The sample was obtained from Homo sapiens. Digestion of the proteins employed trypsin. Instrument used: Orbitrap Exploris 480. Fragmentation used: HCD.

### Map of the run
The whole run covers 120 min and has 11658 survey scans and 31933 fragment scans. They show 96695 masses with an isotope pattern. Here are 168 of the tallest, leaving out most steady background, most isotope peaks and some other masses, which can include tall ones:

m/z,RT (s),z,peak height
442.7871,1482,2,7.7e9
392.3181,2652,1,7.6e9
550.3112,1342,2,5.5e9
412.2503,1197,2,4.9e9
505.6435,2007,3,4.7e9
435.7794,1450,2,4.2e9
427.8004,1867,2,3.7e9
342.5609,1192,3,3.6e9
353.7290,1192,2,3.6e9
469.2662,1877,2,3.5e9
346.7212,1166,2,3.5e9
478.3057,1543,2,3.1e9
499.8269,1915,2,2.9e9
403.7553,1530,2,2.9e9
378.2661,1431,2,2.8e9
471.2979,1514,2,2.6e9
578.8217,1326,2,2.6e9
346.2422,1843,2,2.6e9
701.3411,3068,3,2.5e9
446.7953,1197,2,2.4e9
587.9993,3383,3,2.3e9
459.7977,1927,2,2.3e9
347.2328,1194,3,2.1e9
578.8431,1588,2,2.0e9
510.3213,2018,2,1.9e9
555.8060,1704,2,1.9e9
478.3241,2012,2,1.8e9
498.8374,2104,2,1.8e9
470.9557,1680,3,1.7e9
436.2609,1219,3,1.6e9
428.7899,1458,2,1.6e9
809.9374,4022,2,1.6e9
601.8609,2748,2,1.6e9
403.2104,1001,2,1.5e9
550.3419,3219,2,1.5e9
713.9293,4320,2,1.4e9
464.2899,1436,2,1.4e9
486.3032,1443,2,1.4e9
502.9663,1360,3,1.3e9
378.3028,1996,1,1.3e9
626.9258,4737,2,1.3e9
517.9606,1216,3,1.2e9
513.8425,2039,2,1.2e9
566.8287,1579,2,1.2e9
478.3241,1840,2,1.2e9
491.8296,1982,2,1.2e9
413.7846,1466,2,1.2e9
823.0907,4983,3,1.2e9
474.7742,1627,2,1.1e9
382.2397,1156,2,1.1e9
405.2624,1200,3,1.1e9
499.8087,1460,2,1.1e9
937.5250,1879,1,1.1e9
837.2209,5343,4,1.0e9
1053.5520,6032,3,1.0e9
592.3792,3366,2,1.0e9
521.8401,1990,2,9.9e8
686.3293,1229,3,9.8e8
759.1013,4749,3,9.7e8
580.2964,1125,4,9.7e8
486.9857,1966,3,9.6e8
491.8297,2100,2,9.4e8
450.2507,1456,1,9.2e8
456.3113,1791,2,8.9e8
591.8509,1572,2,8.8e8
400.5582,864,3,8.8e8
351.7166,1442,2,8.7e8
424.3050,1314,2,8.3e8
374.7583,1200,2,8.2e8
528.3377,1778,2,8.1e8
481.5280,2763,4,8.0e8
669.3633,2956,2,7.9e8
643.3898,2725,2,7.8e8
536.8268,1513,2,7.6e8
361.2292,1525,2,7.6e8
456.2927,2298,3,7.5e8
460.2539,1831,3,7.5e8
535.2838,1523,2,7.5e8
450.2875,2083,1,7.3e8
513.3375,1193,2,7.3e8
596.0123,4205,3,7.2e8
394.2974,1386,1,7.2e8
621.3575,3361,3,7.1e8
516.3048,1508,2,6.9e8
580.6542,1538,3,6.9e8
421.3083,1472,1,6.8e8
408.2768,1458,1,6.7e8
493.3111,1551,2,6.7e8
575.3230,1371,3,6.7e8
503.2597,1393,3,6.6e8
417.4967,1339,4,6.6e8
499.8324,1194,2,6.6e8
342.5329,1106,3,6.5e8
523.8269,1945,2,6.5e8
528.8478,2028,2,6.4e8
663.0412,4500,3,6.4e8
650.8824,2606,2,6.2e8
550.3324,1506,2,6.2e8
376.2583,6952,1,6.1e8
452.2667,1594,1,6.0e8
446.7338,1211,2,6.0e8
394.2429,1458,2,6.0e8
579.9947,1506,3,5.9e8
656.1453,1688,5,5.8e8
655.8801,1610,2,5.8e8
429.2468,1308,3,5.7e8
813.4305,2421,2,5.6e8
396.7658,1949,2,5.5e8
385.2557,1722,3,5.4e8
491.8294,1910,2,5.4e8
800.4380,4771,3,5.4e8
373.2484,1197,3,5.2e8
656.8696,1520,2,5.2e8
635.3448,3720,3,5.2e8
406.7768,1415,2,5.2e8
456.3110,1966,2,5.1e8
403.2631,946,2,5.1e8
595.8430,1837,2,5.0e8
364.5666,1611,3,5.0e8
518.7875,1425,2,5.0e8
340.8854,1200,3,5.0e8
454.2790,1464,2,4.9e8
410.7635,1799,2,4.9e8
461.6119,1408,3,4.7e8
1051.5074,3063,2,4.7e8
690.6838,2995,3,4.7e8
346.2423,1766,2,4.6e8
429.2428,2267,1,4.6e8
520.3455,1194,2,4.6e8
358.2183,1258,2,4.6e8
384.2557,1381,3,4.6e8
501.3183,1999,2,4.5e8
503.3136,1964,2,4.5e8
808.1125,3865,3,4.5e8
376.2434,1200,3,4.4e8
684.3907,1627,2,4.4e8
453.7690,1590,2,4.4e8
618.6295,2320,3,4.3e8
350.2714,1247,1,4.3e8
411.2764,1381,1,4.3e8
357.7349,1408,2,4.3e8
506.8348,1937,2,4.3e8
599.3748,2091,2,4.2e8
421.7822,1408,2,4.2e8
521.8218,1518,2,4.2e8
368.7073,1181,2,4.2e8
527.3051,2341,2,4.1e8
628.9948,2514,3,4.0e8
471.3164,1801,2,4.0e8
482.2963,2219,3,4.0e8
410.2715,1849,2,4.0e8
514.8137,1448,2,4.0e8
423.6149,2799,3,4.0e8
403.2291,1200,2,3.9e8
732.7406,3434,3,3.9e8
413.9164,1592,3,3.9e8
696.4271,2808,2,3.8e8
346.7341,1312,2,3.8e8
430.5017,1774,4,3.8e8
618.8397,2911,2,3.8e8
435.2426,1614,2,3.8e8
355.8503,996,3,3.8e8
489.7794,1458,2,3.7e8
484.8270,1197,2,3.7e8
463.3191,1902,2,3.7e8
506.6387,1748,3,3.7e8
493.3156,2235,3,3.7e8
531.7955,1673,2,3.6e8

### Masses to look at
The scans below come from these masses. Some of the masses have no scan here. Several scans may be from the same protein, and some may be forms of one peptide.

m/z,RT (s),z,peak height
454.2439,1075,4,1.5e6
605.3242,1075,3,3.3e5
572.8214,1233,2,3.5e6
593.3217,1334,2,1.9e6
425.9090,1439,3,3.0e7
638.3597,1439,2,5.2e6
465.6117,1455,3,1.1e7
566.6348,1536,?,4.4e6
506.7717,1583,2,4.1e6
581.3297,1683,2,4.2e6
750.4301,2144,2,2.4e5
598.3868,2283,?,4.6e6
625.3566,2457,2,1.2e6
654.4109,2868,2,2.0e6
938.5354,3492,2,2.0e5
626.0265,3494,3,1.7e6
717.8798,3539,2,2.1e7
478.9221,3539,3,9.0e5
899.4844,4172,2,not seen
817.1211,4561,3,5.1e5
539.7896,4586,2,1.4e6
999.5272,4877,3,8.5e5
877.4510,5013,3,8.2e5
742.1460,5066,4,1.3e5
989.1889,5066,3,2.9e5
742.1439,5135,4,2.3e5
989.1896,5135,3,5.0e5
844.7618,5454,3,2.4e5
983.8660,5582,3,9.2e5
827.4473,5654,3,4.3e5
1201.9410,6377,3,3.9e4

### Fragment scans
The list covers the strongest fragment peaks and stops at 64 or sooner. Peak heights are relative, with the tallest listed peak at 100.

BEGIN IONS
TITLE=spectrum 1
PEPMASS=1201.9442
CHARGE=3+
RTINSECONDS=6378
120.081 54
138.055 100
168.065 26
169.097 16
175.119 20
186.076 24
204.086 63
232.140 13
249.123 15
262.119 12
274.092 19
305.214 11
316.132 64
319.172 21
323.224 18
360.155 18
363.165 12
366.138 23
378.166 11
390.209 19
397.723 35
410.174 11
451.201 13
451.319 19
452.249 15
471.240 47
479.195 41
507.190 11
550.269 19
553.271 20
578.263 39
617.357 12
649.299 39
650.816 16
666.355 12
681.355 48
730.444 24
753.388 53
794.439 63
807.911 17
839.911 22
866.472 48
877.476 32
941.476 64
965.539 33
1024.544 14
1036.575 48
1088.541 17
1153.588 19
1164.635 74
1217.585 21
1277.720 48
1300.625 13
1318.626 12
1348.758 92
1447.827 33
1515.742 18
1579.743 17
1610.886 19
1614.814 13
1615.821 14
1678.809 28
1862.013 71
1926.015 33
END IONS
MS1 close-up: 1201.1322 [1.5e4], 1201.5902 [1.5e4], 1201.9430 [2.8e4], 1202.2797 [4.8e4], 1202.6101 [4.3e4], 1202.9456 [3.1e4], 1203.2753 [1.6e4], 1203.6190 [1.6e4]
Proposed sequence: [TMTpro]-MTQIM[Dioxidation]FETFNVPAM[Oxidation]YVAIQAVLSLYASGR (possible, 55%); else [TMTpro]-M[Dioxidation]TQIMFETFNVPAM[Oxidation]YVAIQAVLSLYASGR (unlikely, 25%); else [TMTpro]-M[Dioxidation]TQIMFETFNVP[Oxidation]AMYVAIQAVLSLYASGR (unlikely, 10%)
Same sequence; the site is what is uncertain.
Protein: Actin, aortic smooth muscle (ACTA2, P62736) (or a close relative)
Marked peaks under the best match: 120.081 [imm. F], 169.097 [int(PA)], 175.119 [y1], 232.140 [y2], 249.123 [int(TF)], 262.119 [int(FN)], 305.214 [whole tag], 316.132 [int(PAM[Oxidation])], 319.172 [y3], 360.155 [int(FET-H2O)], 363.165 [int(TFN)], 378.166 [int(FET)], 390.209 [y4], 410.174 [int(M[Oxidation]YV)], 479.195 [int(PAM[Oxidation]Y)], 553.271 [y5], 578.263 [int(PAM[Oxidation]YV)], 649.299 [int(PAM[Oxidation]YVA)], 666.355 [y6], 753.388 [y7], 866.472 [y8], 941.476 [b5], 965.539 [y9], 1036.575 [y10], 1088.541 [b6], 1164.635 [y11], 1217.585 [b7], 1277.720 [y12], 1300.625 [b8-H2O], 1318.626 [b8], 1348.758 [y13], 1447.827 [y14], 1579.743 [b10], 1610.886 [y15], 1678.809 [b11], 1862.013 [y18-CH4SO], 1926.015 [y18]

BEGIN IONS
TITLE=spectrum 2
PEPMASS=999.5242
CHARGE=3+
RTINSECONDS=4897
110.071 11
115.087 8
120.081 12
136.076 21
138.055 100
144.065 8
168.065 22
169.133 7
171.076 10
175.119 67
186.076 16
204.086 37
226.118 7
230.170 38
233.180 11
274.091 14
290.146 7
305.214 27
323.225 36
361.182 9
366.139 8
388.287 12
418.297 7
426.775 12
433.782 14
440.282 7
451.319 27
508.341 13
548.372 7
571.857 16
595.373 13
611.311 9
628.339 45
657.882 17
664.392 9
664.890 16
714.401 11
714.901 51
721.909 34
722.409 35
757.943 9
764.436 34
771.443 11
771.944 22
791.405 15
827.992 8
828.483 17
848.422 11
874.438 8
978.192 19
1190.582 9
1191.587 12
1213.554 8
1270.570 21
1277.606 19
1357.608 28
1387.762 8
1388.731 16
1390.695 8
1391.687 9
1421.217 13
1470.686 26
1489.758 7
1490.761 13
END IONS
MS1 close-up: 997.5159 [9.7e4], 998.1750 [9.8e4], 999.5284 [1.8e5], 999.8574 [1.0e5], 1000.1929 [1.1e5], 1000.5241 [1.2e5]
Proposed sequence: [TMTpro]-K[TMTpro]DLYANNVLSGGTTM[Dioxidation]YPGIADR (probable, 85%)
Protein: Actin, aortic smooth muscle (ACTA2, P62736) (or a close relative)
Marked peaks: 136.076 [imm. Y], 175.119 [y1], 290.146 [y2], 305.214 [whole tag], 361.182 [y3], 426.775 [b2++], 611.311 [y6-NH3], 628.339 [y6], 791.405 [y7], 1213.554 [y11], 1270.570 [y12], 1357.608 [y13], 1470.686 [y14]

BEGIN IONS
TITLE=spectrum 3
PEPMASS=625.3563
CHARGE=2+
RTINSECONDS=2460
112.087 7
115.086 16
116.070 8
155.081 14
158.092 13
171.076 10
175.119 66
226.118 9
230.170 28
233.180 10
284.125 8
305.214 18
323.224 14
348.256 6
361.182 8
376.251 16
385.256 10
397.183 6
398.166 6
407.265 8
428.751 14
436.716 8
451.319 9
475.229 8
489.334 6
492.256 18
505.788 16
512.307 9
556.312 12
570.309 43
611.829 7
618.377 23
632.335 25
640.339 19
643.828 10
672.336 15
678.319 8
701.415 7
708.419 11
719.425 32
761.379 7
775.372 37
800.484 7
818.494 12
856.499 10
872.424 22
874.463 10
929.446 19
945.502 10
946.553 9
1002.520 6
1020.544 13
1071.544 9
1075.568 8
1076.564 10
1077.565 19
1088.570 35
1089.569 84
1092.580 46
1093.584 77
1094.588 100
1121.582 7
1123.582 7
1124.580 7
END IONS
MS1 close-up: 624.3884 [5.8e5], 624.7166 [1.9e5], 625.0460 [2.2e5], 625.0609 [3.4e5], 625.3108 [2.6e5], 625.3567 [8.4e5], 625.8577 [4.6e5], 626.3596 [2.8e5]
Proposed sequence: [TMTpro]-ALETVQER (confident, 99%)
Protein: Gasdermin-A (GSDMA, Q96QA5)
Marked peaks: 112.087 [imm. R-NH3], 158.092 [y1-NH3], 175.119 [y1], 305.214 [whole tag], 348.256 [a1], 376.251 [b1], 489.334 [b2], 618.377 [b3], 632.335 [y5], 701.415 [b4-H2O], 719.425 [b4], 761.379 [y6], 800.484 [b5-H2O], 818.494 [b5], 874.463 [y7], 946.553 [b6]

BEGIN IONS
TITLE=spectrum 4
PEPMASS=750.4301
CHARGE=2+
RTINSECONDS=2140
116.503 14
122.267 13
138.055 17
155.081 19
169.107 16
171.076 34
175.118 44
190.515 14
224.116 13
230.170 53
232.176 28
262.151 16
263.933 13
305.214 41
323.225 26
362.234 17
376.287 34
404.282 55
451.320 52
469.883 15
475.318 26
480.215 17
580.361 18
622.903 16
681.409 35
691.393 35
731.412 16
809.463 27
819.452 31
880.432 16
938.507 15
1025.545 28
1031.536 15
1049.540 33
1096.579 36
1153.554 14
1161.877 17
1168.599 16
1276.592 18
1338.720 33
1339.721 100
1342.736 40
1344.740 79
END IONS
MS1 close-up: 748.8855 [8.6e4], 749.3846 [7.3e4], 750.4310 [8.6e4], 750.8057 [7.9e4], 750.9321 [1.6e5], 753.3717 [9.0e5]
Proposed sequence: [TMTpro]-VASEQTEK[TMTpro] (confident, 99%)
Protein: Pleckstrin homology domain-containing family O member 2 (PLEKHO2, Q8TD55)
Marked peaks: 305.214 [whole tag], 376.287 [a1], 404.282 [b1], 451.320 [y1], 475.318 [b2], 580.361 [y2], 681.409 [y3], 691.393 [b4], 809.463 [y4], 819.452 [b5], 938.507 [y5], 1025.545 [y6], 1031.536 [b7-H2O], 1049.540 [b7], 1096.579 [y7]

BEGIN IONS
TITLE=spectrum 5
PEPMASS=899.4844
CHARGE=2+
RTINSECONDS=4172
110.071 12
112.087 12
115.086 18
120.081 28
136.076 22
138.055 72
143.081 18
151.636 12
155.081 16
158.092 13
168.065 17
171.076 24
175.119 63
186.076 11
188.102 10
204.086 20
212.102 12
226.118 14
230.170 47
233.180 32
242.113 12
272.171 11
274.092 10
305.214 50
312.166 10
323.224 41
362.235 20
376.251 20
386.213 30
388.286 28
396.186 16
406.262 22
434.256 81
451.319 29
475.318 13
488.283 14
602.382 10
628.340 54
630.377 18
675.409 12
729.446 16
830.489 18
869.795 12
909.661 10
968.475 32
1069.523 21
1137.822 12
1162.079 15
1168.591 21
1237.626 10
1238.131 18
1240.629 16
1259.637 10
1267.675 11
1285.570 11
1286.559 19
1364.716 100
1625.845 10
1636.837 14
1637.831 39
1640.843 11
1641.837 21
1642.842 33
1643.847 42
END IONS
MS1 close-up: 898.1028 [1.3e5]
Proposed sequence: [TMTpro]-EPVVTPQDLEGPGR (confident, 99%)
Protein: Microtubule-associated protein 1S (MAP1S, Q66K74)
Marked peaks: 112.087 [imm. R-NH3], 158.092 [y1-NH3], 175.119 [y1], 212.102 [int(GPG)], 305.214 [whole tag], 312.166 [y3-NH3], 386.213 [y4], 406.262 [a1], 434.256 [b1], 602.382 [a3], 628.340 [y6], 630.377 [b3], 729.446 [b4], 830.489 [b5], 968.475 [y9], 1069.523 [y10], 1168.591 [y11], 1364.716 [y13]

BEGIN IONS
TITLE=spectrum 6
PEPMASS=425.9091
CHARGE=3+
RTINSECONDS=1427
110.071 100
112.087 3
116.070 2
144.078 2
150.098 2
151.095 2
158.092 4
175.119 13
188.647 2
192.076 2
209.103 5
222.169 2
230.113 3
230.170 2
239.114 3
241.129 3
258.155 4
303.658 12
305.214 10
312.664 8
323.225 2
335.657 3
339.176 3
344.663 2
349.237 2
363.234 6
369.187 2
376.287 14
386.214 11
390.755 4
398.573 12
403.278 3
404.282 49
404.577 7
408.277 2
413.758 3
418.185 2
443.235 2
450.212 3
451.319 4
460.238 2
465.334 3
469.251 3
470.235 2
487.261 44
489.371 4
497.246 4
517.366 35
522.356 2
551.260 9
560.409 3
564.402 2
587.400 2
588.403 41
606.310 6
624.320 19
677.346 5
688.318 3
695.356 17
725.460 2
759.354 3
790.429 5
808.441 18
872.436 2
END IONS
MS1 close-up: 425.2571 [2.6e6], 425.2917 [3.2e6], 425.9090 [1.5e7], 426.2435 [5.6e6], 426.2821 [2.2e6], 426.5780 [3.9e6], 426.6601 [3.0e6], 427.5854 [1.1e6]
Proposed sequence: [TMTpro]-VIAHTQM[Oxidation]R (confident, 99%)
Protein: Large ribosomal subunit protein uL3 (RPL3, P39023)
Marked peaks: 110.071 [imm. H], 112.087 [imm. R-NH3], 158.092 [y1-NH3], 175.119 [y1], 209.103 [int(AH)], 230.113 [y5+++], 239.114 [int(HT)], 258.155 [y2-CH4SO], 305.214 [whole tag], 312.664 [y5-CH4SO++], 335.657 [y5-H2O++], 344.663 [y5++], 363.234 [b4++], 376.287 [a1], 386.214 [y3-CH4SO], 404.282 [b1], 404.577 [precursor-CH4SO+++], 413.758 [b5++], 450.212 [y3], 487.261 [y4-CH4SO], 489.371 [a2], 517.366 [b2], 551.260 [y4], 560.409 [a3], 588.403 [b3], 624.320 [y5-CH4SO], 688.318 [y5], 695.356 [y6-CH4SO], 725.460 [b4], 759.354 [y6], 808.441 [y7-CH4SO], 872.436 [y7]

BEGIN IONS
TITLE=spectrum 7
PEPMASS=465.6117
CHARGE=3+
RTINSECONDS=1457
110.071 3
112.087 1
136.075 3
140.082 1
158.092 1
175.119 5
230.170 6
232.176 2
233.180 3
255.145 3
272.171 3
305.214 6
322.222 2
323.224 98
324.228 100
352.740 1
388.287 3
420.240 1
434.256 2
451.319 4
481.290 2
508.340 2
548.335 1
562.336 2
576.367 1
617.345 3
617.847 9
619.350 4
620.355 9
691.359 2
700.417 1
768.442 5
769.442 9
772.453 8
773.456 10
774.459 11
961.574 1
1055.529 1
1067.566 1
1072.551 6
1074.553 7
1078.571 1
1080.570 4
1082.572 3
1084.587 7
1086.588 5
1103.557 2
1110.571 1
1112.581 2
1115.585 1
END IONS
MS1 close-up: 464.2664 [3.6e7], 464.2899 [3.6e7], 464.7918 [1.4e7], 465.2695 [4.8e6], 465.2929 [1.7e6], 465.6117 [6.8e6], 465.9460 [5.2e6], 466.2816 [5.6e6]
Proposed sequence: [TMTpro]-EAGEK[TMTpro]PR (likely, 65%)
Protein: Pleckstrin homology domain-containing family O member 2 (PLEKHO2, Q8TD55), if the peptide is right
Marked peaks: 112.087 [imm. R-NH3], 158.092 [y1-NH3], 175.119 [y1], 255.145 [y2-NH3], 272.171 [y2], 305.214 [whole tag], 352.740 [y3++], 434.256 [b1], 481.290 [y6++], 562.336 [b5++], 691.359 [b4], 961.574 [y6]

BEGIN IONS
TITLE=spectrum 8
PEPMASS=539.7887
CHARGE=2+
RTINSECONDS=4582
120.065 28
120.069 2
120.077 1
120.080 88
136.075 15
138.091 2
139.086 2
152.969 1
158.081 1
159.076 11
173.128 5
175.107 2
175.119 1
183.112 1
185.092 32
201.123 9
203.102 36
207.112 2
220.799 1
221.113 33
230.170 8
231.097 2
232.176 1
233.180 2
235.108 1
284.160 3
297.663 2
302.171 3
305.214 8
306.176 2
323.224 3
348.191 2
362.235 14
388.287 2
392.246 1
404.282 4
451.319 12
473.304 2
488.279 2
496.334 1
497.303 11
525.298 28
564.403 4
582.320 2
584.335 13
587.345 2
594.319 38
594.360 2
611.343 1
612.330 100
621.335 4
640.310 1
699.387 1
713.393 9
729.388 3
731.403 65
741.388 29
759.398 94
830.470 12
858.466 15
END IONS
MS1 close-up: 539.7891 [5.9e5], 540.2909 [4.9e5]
Proposed sequence: [TMTpro]-GYSFVTT (confident, 99%)
Protein: Actin, aortic smooth muscle (ACTA2, P62736) (or a close relative)
Marked peaks: 120.065 [y1], 120.080 [imm. F], 136.075 [imm. Y], 173.128 [int(VT-CO)], 183.112 [int(VT-H2O)], 201.123 [int(VT)], 203.102 [y2-H2O], 207.112 [int(SF-CO)], 221.113 [y2], 235.108 [int(SF)], 302.171 [y3-H2O], 305.214 [whole tag], 348.191 [int(FVT)], 362.235 [b1], 497.303 [a2], 525.298 [b2], 584.335 [a3], 594.319 [b3-H2O], 612.330 [b3], 731.403 [a4], 741.388 [b4-H2O], 759.398 [b4], 830.470 [a5], 858.466 [b5]

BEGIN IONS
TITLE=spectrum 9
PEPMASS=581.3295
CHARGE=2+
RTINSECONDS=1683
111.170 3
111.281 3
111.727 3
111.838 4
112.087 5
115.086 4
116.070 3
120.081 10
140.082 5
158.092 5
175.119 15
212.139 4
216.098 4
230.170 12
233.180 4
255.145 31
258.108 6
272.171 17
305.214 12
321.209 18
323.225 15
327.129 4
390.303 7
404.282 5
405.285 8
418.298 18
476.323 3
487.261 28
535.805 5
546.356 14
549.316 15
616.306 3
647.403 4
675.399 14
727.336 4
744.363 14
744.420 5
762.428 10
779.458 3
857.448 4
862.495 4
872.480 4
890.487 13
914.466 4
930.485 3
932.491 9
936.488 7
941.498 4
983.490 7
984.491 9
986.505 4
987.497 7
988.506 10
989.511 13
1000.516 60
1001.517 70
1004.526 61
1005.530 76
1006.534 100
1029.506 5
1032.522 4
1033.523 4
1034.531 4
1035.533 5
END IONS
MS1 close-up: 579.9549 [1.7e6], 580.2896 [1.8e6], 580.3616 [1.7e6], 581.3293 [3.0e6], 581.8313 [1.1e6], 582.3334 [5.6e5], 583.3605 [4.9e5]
Proposed sequence: [TMTpro]-IQESQPR (confident, 99%)
Protein: Serine incorporator 1 (SERINC1, Q9NRX5)
Marked peaks: 112.087 [imm. R-NH3], 158.092 [y1-NH3], 175.119 [y1], 255.145 [y2-NH3], 272.171 [y2], 305.214 [whole tag], 390.303 [a1], 418.298 [b1], 487.261 [y4], 546.356 [b2], 616.306 [y5], 647.403 [a3], 675.399 [b3], 727.336 [y6-NH3], 744.363 [y6], 744.420 [b4-H2O], 762.428 [b4], 862.495 [a5], 872.480 [b5-H2O], 890.487 [b5]

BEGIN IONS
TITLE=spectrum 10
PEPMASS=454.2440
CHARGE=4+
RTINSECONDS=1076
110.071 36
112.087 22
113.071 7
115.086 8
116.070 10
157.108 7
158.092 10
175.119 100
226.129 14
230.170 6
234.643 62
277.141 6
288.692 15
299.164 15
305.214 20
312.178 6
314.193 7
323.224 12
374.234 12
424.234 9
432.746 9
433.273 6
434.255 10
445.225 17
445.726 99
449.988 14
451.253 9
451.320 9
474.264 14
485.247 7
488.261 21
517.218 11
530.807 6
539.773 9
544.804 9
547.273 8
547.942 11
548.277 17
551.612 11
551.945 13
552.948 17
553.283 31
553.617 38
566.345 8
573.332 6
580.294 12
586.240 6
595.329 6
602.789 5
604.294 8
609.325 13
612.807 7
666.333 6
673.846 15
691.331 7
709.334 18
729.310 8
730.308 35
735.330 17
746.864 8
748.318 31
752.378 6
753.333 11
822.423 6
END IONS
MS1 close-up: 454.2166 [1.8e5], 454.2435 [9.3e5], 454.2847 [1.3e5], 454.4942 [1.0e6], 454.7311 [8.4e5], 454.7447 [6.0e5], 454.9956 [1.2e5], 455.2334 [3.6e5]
Proposed sequence: [TMTpro]-EREQQIEEHRR (confident, 99%)
Protein: Drebrin (DBN1, Q16643)
Marked peaks: 110.071 [imm. H], 112.087 [imm. R-NH3], 157.108 [y1-H2O], 158.092 [y1-NH3], 175.119 [y1], 226.129 [y3-NH3++], 234.643 [y3++], 299.164 [y4++], 305.214 [whole tag], 314.193 [y2-NH3], 424.234 [b4++], 434.255 [b1], 449.988 [precursor-NH3++++], 451.253 [y3-NH3], 488.261 [b5++], 539.773 [y8-NH3++], 544.804 [b6++], 573.332 [b2-NH3], 580.294 [y4-NH3], 604.294 [y9-NH3++], 609.325 [b7++], 612.807 [y9++], 673.846 [b8++], 709.334 [y5-NH3], 822.423 [y6-NH3]

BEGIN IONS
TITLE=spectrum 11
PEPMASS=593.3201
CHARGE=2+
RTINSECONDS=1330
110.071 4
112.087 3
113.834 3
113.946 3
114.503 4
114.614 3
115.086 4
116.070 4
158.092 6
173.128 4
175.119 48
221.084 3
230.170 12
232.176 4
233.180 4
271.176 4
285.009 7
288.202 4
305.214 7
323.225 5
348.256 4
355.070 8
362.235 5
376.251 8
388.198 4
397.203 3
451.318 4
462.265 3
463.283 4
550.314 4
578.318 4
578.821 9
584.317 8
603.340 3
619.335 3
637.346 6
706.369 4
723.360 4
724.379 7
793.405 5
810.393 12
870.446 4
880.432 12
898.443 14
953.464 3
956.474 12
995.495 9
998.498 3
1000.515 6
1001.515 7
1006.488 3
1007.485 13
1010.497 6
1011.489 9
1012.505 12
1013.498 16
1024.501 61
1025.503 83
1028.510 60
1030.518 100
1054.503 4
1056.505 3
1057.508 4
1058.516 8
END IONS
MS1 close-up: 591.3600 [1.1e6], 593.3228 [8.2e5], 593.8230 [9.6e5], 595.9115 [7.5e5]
Proposed sequence: [TMTpro]-ASSSSSSIR (confident, 99%)
Protein: Pro-interleukin-16 (IL16, Q14005)
Marked peaks: 112.087 [imm. R-NH3], 158.092 [y1-NH3], 175.119 [y1], 271.176 [y2-NH3], 288.202 [y2], 305.214 [whole tag], 348.256 [a1], 376.251 [b1], 462.265 [y4], 463.283 [b2], 550.314 [b3], 584.317 [precursor-H2O++], 619.335 [b4-H2O], 637.346 [b4], 706.369 [b5-H2O], 723.360 [y7], 724.379 [b5], 793.405 [b6-H2O], 810.393 [y8], 870.446 [a7], 880.432 [b7-H2O], 898.443 [b7]

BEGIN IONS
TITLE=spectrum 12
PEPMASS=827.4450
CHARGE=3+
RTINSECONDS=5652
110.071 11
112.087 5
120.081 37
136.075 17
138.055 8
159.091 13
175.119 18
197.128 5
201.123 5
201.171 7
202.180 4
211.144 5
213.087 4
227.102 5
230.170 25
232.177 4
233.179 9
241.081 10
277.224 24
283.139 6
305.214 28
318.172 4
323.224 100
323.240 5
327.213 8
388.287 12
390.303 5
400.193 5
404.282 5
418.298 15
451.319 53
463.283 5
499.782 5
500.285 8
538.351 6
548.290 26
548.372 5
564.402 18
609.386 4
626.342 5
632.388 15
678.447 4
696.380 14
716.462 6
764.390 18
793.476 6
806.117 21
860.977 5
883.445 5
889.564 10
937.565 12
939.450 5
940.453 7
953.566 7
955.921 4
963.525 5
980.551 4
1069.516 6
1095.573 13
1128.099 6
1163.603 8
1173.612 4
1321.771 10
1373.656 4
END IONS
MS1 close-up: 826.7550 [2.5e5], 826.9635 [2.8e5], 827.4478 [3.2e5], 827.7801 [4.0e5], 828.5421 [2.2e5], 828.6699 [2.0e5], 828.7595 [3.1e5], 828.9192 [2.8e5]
Proposed sequence: [TMTpro]-LYDAGRDGFIDLM[Oxidation]ELK[TMTpro] (probable, 90%)
Protein: EF-hand domain-containing protein D1 (EFHD1, Q9BUP0)
Marked peaks: 112.087 [imm. R-NH3], 120.081 [imm. F], 136.075 [imm. Y], 305.214 [whole tag], 390.303 [a1], 400.193 [int(DAGR)], 418.298 [b1], 451.319 [y1], 548.290 [b7++], 564.402 [y2], 764.390 [b11++], 806.117 [precursor-CH4SO+++], 889.564 [y5-CH4SO], 953.566 [y5], 963.525 [b6-NH3], 980.551 [b6], 1095.573 [b7], 1321.771 [y9-CH4SO]

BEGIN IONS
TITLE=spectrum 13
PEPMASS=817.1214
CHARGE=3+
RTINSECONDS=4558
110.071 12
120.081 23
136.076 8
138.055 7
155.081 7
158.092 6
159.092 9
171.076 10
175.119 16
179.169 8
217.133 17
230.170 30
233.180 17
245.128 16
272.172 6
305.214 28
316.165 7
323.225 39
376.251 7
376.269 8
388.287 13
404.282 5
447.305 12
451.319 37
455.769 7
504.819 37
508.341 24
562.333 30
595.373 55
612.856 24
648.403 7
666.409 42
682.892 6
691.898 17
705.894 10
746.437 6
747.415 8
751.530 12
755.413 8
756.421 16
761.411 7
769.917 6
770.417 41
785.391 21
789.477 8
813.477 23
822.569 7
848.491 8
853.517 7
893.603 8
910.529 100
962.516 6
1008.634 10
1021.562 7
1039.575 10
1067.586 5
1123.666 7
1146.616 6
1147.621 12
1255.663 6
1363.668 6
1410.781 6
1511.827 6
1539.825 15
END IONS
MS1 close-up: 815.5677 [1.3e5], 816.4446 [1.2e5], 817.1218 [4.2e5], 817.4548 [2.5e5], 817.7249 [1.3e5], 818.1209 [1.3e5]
Proposed sequence: [TMTpro]-K[TMTpro]AADETWEPFASGK[TMTpro] (probable, 85%); else [TMTpro]-K[TMTpro]AAEDTWEPFASGK[TMTpro] (unlikely, 10%)
These differ by one swap of neighbours.
Protein: Transthyretin (TTR, O46375, Bos taurus), a common contaminant
Marked peaks under the best match: 120.081 [imm. F], 159.092 [imm. W], 217.133 [int(PF-CO)], 245.128 [int(PF)], 305.214 [whole tag], 316.165 [int(PFA)], 451.319 [y1], 455.769 [y6++], 508.341 [y2], 562.333 [b5++], 595.373 [y3], 612.856 [b6++], 648.403 [y4-H2O], 666.409 [y4], 705.894 [b7++], 761.411 [b8-H2O++], 770.417 [b8++], 813.477 [y5], 910.529 [y6], 1021.562 [y7-H2O], 1039.575 [y7], 1123.666 [b5], 1410.781 [b7], 1511.827 [a8], 1539.825 [b8]

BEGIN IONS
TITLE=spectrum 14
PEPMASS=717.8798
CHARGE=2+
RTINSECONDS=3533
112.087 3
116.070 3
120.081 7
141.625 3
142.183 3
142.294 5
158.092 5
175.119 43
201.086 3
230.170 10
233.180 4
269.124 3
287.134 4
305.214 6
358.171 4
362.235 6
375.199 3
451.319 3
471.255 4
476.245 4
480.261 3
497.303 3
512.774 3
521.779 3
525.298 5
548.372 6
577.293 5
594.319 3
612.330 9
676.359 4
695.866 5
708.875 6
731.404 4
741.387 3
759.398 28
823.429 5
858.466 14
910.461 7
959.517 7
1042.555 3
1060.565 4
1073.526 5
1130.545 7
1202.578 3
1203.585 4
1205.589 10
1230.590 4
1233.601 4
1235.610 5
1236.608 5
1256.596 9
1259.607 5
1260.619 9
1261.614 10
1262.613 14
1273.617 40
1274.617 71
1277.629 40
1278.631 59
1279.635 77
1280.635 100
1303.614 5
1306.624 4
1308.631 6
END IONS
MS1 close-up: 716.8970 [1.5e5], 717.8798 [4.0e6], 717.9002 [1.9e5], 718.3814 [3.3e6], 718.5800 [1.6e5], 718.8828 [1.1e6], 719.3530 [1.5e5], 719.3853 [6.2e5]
Compared with scan 8, this peptide measures about 356.18 Da heavier. Recurring here: that scan's b1, b2, b3, b4 and b5. Shifted by that mass: that scan's y1 to 476.245 (y4 here), y2 to 577.293 (y5 here).
Proposed sequence: [TMTpro]-GYSFVTTAER (confident, 99%)
Protein: Actin, aortic smooth muscle (ACTA2, P62736) (or a close relative)
Marked peaks: 112.087 [imm. R-NH3], 120.081 [imm. F], 158.092 [y1-NH3], 175.119 [y1], 287.134 [y2-NH3], 305.214 [whole tag], 358.171 [y3-NH3], 362.235 [b1], 375.199 [y3], 476.245 [y4], 497.303 [a2], 525.298 [b2], 577.293 [y5], 594.319 [b3-H2O], 612.330 [b3], 676.359 [y6], 708.875 [precursor-H2O++], 731.404 [a4], 741.387 [b4-H2O], 759.398 [b4], 823.429 [y7], 858.466 [b5], 910.461 [y8], 959.517 [b6], 1042.555 [b7-H2O], 1060.565 [b7], 1073.526 [y9]

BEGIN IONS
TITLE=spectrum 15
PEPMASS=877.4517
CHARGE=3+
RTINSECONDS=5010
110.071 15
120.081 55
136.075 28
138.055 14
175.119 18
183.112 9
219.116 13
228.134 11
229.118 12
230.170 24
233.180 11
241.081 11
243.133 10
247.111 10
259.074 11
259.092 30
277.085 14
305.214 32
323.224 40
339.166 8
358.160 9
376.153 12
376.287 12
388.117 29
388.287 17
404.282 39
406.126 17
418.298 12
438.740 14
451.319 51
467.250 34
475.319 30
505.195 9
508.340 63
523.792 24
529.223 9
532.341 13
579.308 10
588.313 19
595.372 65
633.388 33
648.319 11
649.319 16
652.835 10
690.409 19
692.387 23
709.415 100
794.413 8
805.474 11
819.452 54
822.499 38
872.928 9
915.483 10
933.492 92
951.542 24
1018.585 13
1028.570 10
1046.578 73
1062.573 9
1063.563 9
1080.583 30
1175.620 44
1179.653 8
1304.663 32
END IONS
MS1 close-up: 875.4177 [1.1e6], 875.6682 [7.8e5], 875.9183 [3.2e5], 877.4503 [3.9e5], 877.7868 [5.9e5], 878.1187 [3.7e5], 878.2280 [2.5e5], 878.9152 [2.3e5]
Proposed sequence: [TMTpro]-VAGTGEGGLEEM[Oxidation]VEELNSGK[TMTpro] (confident, 99%)
Protein: Drebrin-like protein (DBNL, Q9UJU6)
Marked peaks: 219.116 [int(M[Oxidation]V-CO)], 228.134 [int(LN)], 229.118 [int(VE)], 241.081 [int(EE-H2O)], 243.133 [int(LE)], 247.111 [int(M[Oxidation]V)], 259.074 [int(EM[Oxidation]-H2O)], 259.092 [int(EE)], 277.085 [int(EM[Oxidation])], 305.214 [whole tag], 358.160 [int(VEE)], 376.153 [int(EM[Oxidation]V)], 376.287 [a1], 388.117 [int(EEM[Oxidation]-H2O)], 404.282 [b1], 406.126 [int(EEM[Oxidation])], 451.319 [y1], 475.319 [b2], 505.195 [int(EEM[Oxidation]V)], 508.340 [y2], 532.341 [b3], 595.372 [y3], 633.388 [b4], 690.409 [b5], 692.387 [y4-NH3], 709.415 [y4], 805.474 [y5-NH3], 819.452 [b6], 822.499 [y5], 915.483 [b8-H2O], 933.492 [b8], 951.542 [y6], 1018.585 [a9], 1028.570 [b9-H2O], 1046.578 [b9], 1062.573 [y7-H2O], 1063.563 [y7-NH3], 1080.583 [y7], 1175.620 [b10], 1179.653 [y8], 1304.663 [b11]

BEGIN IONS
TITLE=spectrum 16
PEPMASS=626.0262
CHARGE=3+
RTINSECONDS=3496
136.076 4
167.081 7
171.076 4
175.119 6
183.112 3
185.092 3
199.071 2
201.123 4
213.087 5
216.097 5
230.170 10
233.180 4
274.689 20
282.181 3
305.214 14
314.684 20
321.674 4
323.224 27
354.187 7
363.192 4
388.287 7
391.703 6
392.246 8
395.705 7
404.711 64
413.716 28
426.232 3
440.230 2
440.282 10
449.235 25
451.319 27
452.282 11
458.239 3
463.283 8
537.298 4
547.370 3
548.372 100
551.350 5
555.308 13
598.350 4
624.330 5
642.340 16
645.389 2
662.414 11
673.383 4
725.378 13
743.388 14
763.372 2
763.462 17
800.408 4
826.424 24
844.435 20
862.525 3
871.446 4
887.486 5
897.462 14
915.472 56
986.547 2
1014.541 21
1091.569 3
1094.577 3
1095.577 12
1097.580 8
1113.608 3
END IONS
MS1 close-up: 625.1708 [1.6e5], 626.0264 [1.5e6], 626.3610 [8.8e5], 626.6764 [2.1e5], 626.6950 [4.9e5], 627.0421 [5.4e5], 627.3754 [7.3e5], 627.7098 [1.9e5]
Proposed sequence: [TMTpro]-SYSTTAVVTNPK[TMTpro] (confident, 99%)
Protein: Transthyretin (TTR, P02766)
Marked peaks: 136.076 [imm. Y], 183.112 [int(VT-H2O)], 201.123 [int(VT)], 216.097 [int(TN)], 274.689 [y2++], 305.214 [whole tag], 392.246 [b1], 451.319 [y1], 537.298 [b2-H2O], 548.372 [y2], 555.308 [b2], 624.330 [b3-H2O], 642.340 [b3], 645.389 [y3-NH3], 662.414 [y3], 725.378 [b4-H2O], 743.388 [b4], 763.462 [y4], 826.424 [b5-H2O], 844.435 [b5], 862.525 [y5], 897.462 [b6-H2O], 915.472 [b6], 986.547 [a7], 1014.541 [b7], 1113.608 [b8]

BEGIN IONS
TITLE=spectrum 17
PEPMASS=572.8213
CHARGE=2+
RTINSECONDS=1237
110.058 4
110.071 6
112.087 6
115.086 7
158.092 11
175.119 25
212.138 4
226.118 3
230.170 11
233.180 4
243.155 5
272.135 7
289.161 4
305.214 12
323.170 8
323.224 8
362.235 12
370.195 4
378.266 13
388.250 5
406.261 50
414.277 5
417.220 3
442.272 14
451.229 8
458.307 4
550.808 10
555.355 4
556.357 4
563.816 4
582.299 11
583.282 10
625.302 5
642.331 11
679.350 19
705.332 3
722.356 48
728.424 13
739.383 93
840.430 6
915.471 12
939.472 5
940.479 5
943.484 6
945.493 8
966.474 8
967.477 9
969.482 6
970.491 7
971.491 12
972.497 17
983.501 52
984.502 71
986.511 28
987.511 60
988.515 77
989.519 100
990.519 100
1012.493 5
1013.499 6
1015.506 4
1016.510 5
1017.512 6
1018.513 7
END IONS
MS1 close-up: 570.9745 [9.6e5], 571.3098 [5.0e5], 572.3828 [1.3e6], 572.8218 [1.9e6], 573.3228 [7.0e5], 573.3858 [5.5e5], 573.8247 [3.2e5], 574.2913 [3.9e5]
Proposed sequence: [TMTpro]-TPPQQGGR (confident, 98%)
Protein: Coiled-coil domain-containing protein 9 (CCDC9, Q9Y3X0)
Marked peaks: 112.087 [imm. R-NH3], 158.092 [y1-NH3], 175.119 [y1], 272.135 [y3-NH3], 289.161 [y3], 305.214 [whole tag], 323.170 [int(PPQ)], 370.195 [y7++], 378.266 [a1], 406.261 [b1], 417.220 [y4], 451.229 [int(PPQQ)], 563.816 [precursor-H2O++], 625.302 [y6-NH3], 642.331 [y6], 722.356 [y7-NH3], 728.424 [b4], 739.383 [y7]

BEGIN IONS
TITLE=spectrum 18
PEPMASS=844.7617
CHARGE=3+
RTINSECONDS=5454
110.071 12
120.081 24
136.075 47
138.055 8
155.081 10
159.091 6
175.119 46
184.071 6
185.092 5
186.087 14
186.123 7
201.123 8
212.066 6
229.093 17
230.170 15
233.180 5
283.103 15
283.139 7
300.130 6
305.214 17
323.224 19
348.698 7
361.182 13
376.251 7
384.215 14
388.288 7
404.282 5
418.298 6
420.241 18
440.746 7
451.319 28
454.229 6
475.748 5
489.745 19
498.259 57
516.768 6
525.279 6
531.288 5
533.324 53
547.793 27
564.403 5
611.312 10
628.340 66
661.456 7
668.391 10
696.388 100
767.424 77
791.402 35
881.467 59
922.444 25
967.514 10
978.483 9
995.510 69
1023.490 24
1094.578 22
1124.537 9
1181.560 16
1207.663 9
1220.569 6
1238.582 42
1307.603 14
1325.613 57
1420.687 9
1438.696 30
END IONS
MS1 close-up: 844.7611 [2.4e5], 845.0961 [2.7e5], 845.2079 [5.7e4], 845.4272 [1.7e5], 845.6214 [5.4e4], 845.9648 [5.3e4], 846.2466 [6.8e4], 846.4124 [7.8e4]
Against scan 2, this peptide measures about 464.29 Da lighter. Shared peaks include that scan's y1, y3, y6 and y7.
Proposed sequence: [TMTpro]-DLYANNVLSGGTTMYPGIADR (confident, 99%)
Protein: Actin, aortic smooth muscle (ACTA2, P62736) (or a close relative)
Marked peaks: 136.075 [imm. Y], 155.081 [int(PG)], 175.119 [y1], 186.087 [int(AN)], 201.123 [int(LS)], 229.093 [int(NN)], 300.130 [int(ANN)], 305.214 [whole tag], 361.182 [y3], 420.241 [b1], 454.229 [int(PGIAD)], 531.288 [y5], 533.324 [b2], 611.312 [y6-NH3], 628.340 [y6], 668.391 [a3], 696.388 [b3], 767.424 [b4], 791.402 [y7], 881.467 [b5], 922.444 [y8], 967.514 [a6], 978.483 [b6-NH3], 995.510 [b6], 1023.490 [y9], 1094.578 [b7], 1124.537 [y10], 1181.560 [y11], 1207.663 [b8], 1220.569 [y12-H2O], 1238.582 [y12], 1307.603 [y13-H2O], 1325.613 [y13], 1420.687 [y14-H2O], 1438.696 [y14]

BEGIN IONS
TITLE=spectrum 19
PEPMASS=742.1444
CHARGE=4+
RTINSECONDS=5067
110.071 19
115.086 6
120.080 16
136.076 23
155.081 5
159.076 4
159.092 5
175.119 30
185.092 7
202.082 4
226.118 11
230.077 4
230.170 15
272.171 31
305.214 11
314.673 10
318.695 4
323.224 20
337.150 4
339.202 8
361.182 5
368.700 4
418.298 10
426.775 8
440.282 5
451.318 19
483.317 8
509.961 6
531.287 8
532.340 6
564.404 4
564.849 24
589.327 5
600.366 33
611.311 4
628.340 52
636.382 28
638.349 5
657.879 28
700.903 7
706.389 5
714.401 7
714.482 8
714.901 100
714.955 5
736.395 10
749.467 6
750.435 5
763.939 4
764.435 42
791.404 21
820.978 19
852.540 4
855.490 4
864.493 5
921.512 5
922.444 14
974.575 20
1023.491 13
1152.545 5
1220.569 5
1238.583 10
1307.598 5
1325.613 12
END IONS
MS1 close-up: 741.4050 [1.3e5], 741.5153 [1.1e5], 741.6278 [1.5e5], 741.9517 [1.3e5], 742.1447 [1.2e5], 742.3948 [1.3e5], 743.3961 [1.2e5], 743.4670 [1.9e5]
Against scan 2, this peptide measures about 31.00 Da lighter. The peaks in common include scan 2's b2++, y1, y3, y6 and y7.
Proposed sequence: [TMTpro]-K[TMTpro]DLYAN[Deamidated]NVLSGGTTMYPGIADR (probable, 90%); else [TMTpro]-K[TMTpro]DLYANN[Deamidated]VLSGGTTMYPGIADR (unlikely, 5%)
Same sequence; the site is what is uncertain.
Protein: Actin, aortic smooth muscle (ACTA2, P62736) (or a close relative)
Marked peaks under the best match: 136.076 [imm. Y], 155.081 [int(PG)], 159.076 [int(GT)], 175.119 [y1], 202.082 [int(SGG)], 230.077 [int(N[Deamidated]N)], 305.214 [whole tag], 314.673 [y6++], 339.202 [int(PGIA)], 361.182 [y3], 426.775 [b2++], 483.317 [b3++], 531.287 [y5], 564.849 [b4++], 600.366 [b5++], 611.311 [y6-NH3], 628.340 [y6], 657.879 [b6++], 706.389 [b7-NH3++], 714.901 [b7++], 764.435 [b8++], 791.404 [y7], 820.978 [b9++], 852.540 [b2], 855.490 [b10-H2O++], 864.493 [b10++], 921.512 [b12++], 922.444 [y8], 1023.491 [y9], 1220.569 [y12-H2O], 1238.583 [y12], 1307.598 [y13-H2O], 1325.613 [y13]

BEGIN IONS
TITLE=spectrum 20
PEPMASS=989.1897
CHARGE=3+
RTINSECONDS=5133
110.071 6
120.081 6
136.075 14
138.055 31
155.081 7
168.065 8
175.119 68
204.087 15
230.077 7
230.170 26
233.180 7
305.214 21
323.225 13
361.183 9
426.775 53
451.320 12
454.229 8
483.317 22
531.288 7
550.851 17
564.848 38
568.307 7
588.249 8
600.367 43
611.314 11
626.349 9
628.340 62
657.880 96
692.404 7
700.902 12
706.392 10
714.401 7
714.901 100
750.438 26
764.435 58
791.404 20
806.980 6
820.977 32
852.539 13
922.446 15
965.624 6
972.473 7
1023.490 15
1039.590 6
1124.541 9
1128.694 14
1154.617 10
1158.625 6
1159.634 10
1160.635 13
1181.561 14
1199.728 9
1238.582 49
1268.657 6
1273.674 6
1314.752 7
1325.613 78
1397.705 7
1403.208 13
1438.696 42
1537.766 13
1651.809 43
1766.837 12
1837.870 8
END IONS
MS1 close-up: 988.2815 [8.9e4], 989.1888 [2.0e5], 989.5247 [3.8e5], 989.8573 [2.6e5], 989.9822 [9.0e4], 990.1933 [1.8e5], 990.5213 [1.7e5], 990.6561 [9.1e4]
Same neutral mass as scan 19, at another charge. The peaks in common include scan 19's y3, y5, y6, y7, y8, y9, y12 and y13.
Proposed sequence: [TMTpro]-K[TMTpro]DLYAN[Deamidated]NVLSGGTTMYPGIADR (confident, 99%)
Protein: Actin, aortic smooth muscle (ACTA2, P62736) (or a close relative)
Marked peaks: 136.075 [imm. Y], 155.081 [int(PG)], 175.119 [y1], 230.077 [int(N[Deamidated]N)], 305.214 [whole tag], 361.183 [y3], 426.775 [b2++], 454.229 [int(PGIAD)], 483.317 [b3++], 531.288 [y5], 564.848 [b4++], 600.367 [b5++], 611.314 [y6-NH3], 628.340 [y6], 657.880 [b6++], 706.392 [b7-NH3++], 714.901 [b7++], 764.435 [b8++], 791.404 [y7], 820.977 [b9++], 852.539 [b2], 922.446 [y8], 965.624 [b3], 1023.490 [y9], 1124.541 [y10], 1128.694 [b4], 1181.561 [y11], 1199.728 [b5], 1238.582 [y12], 1314.752 [b6], 1325.613 [y13], 1438.696 [y14], 1537.766 [y15], 1651.809 [y16], 1766.837 [y17], 1837.870 [y18]

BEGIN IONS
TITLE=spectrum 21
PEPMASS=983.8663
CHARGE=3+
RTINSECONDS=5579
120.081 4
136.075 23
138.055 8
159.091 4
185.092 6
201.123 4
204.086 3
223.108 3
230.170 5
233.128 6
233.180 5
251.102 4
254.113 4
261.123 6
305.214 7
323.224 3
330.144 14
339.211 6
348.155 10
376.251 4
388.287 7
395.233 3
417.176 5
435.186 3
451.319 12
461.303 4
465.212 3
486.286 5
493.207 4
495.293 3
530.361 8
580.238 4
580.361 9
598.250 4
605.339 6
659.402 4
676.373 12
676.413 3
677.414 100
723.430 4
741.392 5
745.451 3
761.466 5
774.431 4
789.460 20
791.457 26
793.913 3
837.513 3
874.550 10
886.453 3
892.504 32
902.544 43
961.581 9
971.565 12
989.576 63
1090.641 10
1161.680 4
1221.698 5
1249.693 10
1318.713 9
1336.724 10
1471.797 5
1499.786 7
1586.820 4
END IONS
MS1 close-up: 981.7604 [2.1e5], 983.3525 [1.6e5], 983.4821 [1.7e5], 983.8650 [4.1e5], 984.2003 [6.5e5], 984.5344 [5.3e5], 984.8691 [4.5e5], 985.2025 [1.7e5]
Proposed sequence: RYTIAALLSPYSYSTTAVVTNPK[TMTpro]E (confident, 99%)
Protein: Transthyretin (TTR, P02766)
Marked peaks: 136.075 [imm. Y], 185.092 [int(SP)], 201.123 [int(LS)], 223.108 [int(YS-CO)], 233.128 [int(PY-CO)], 251.102 [int(YS)], 261.123 [int(PY)], 305.214 [whole tag], 330.144 [int(SPY-H2O)], 339.211 [y3++], 348.155 [int(SPY)], 395.233 [b7++], 435.186 [int(SPYS)], 486.286 [b9-H2O++], 495.293 [b9++], 530.361 [int(PK[TMTpro])], 580.361 [y2], 598.250 [int(PYSYS)], 605.339 [b5], 659.402 [y3-H2O], 676.373 [b6], 677.414 [y3], 741.392 [b13-H2O++], 745.451 [int(TNPK[TMTpro])], 761.466 [a7], 774.431 [y4-NH3], 789.460 [b7], 791.457 [y4], 793.913 [b14++], 874.550 [a8], 886.453 [b16-NH3++], 892.504 [y5], 902.544 [b8], 961.581 [a9], 971.565 [b9-H2O], 989.576 [b9], 1090.641 [y7], 1161.680 [y8], 1221.698 [a11], 1249.693 [b11], 1318.713 [b12-H2O], 1336.724 [b12], 1471.797 [a13], 1499.786 [b13], 1586.820 [b14]

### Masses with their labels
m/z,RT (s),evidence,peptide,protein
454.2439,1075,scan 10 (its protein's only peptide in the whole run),[TMTpro]-EREQQIEEHRR,DBN1 (rests on one peptide)
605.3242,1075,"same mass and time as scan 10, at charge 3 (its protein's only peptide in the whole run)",[TMTpro]-EREQQIEEHRR,DBN1 (rests on one peptide)
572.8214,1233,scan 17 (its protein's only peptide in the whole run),[TMTpro]-TPPQQGGR,CCDC9 (rests on one peptide)
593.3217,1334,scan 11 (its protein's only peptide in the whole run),[TMTpro]-ASSSSSSIR,IL16 (rests on one peptide)
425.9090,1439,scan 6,[TMTpro]-VIAHTQM[Oxidation]R,RPL3
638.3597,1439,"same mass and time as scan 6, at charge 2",[TMTpro]-VIAHTQM[Oxidation]R,RPL3
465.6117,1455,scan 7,[TMTpro]-EAGEK[TMTpro]PR (uncertain),"PLEKHO2, if the peptide is right"
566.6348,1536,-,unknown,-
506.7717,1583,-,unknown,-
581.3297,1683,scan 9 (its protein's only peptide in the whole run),[TMTpro]-IQESQPR,SERINC1 (rests on one peptide)
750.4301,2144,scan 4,[TMTpro]-VASEQTEK[TMTpro],PLEKHO2
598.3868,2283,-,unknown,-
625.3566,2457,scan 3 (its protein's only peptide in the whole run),[TMTpro]-ALETVQER,GSDMA (rests on one peptide)
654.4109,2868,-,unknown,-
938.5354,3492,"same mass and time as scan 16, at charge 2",[TMTpro]-SYSTTAVVTNPK[TMTpro],TTR
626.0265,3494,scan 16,[TMTpro]-SYSTTAVVTNPK[TMTpro],TTR
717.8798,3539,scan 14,[TMTpro]-GYSFVTTAER,ACTA2 (or a close relative)
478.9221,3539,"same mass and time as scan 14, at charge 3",[TMTpro]-GYSFVTTAER,ACTA2 (or a close relative)
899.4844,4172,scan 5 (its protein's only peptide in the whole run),[TMTpro]-EPVVTPQDLEGPGR,MAP1S (rests on one peptide)
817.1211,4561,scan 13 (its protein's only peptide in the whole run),[TMTpro]-K[TMTpro]AADETWEPFASGK[TMTpro],"TTR of Bos taurus, a contaminant (rests on one peptide)"
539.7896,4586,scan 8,[TMTpro]-GYSFVTT,ACTA2 (or a close relative)
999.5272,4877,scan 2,[TMTpro]-K[TMTpro]DLYANNVLSGGTTM[Dioxidation]YPGIADR,ACTA2 (or a close relative)
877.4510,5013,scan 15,[TMTpro]-VAGTGEGGLEEM[Oxidation]VEELNSGK[TMTpro],DBNL
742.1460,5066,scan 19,[TMTpro]-K[TMTpro]DLYAN[Deamidated]NVLSGGTTMYPGIADR (site uncertain),ACTA2 (or a close relative)
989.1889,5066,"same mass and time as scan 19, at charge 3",[TMTpro]-K[TMTpro]DLYAN[Deamidated]NVLSGGTTMYPGIADR (site uncertain),ACTA2 (or a close relative)
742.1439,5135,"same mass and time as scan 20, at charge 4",[TMTpro]-K[TMTpro]DLYAN[Deamidated]NVLSGGTTMYPGIADR,ACTA2 (or a close relative)
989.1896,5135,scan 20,[TMTpro]-K[TMTpro]DLYAN[Deamidated]NVLSGGTTMYPGIADR,ACTA2 (or a close relative)
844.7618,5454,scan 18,[TMTpro]-DLYANNVLSGGTTMYPGIADR,ACTA2 (or a close relative)
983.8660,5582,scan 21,RYTIAALLSPYSYSTTAVVTNPK[TMTpro]E,TTR
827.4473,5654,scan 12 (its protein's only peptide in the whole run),[TMTpro]-LYDAGRDGFIDLM[Oxidation]ELK[TMTpro],EFHD1 (rests on one peptide)
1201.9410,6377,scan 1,[TMTpro]-MTQIM[Dioxidation]FETFNVPAM[Oxidation]YVAIQAVLSLYASGR (site uncertain),ACTA2 (or a close relative)

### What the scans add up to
- Scans 1, 2, 8, 14, 18, 19 and 20: 5 peptides of Actin, aortic smooth muscle (ACTA2, P62736). These scans cover residues 121-149, 199-208 and 293-314 of its 377 residues. Each could also come from a close relative.
- Scans 16 and 21: 2 peptides of Transthyretin (TTR, P02766). These scans cover residues 124-147 of its 147 residues.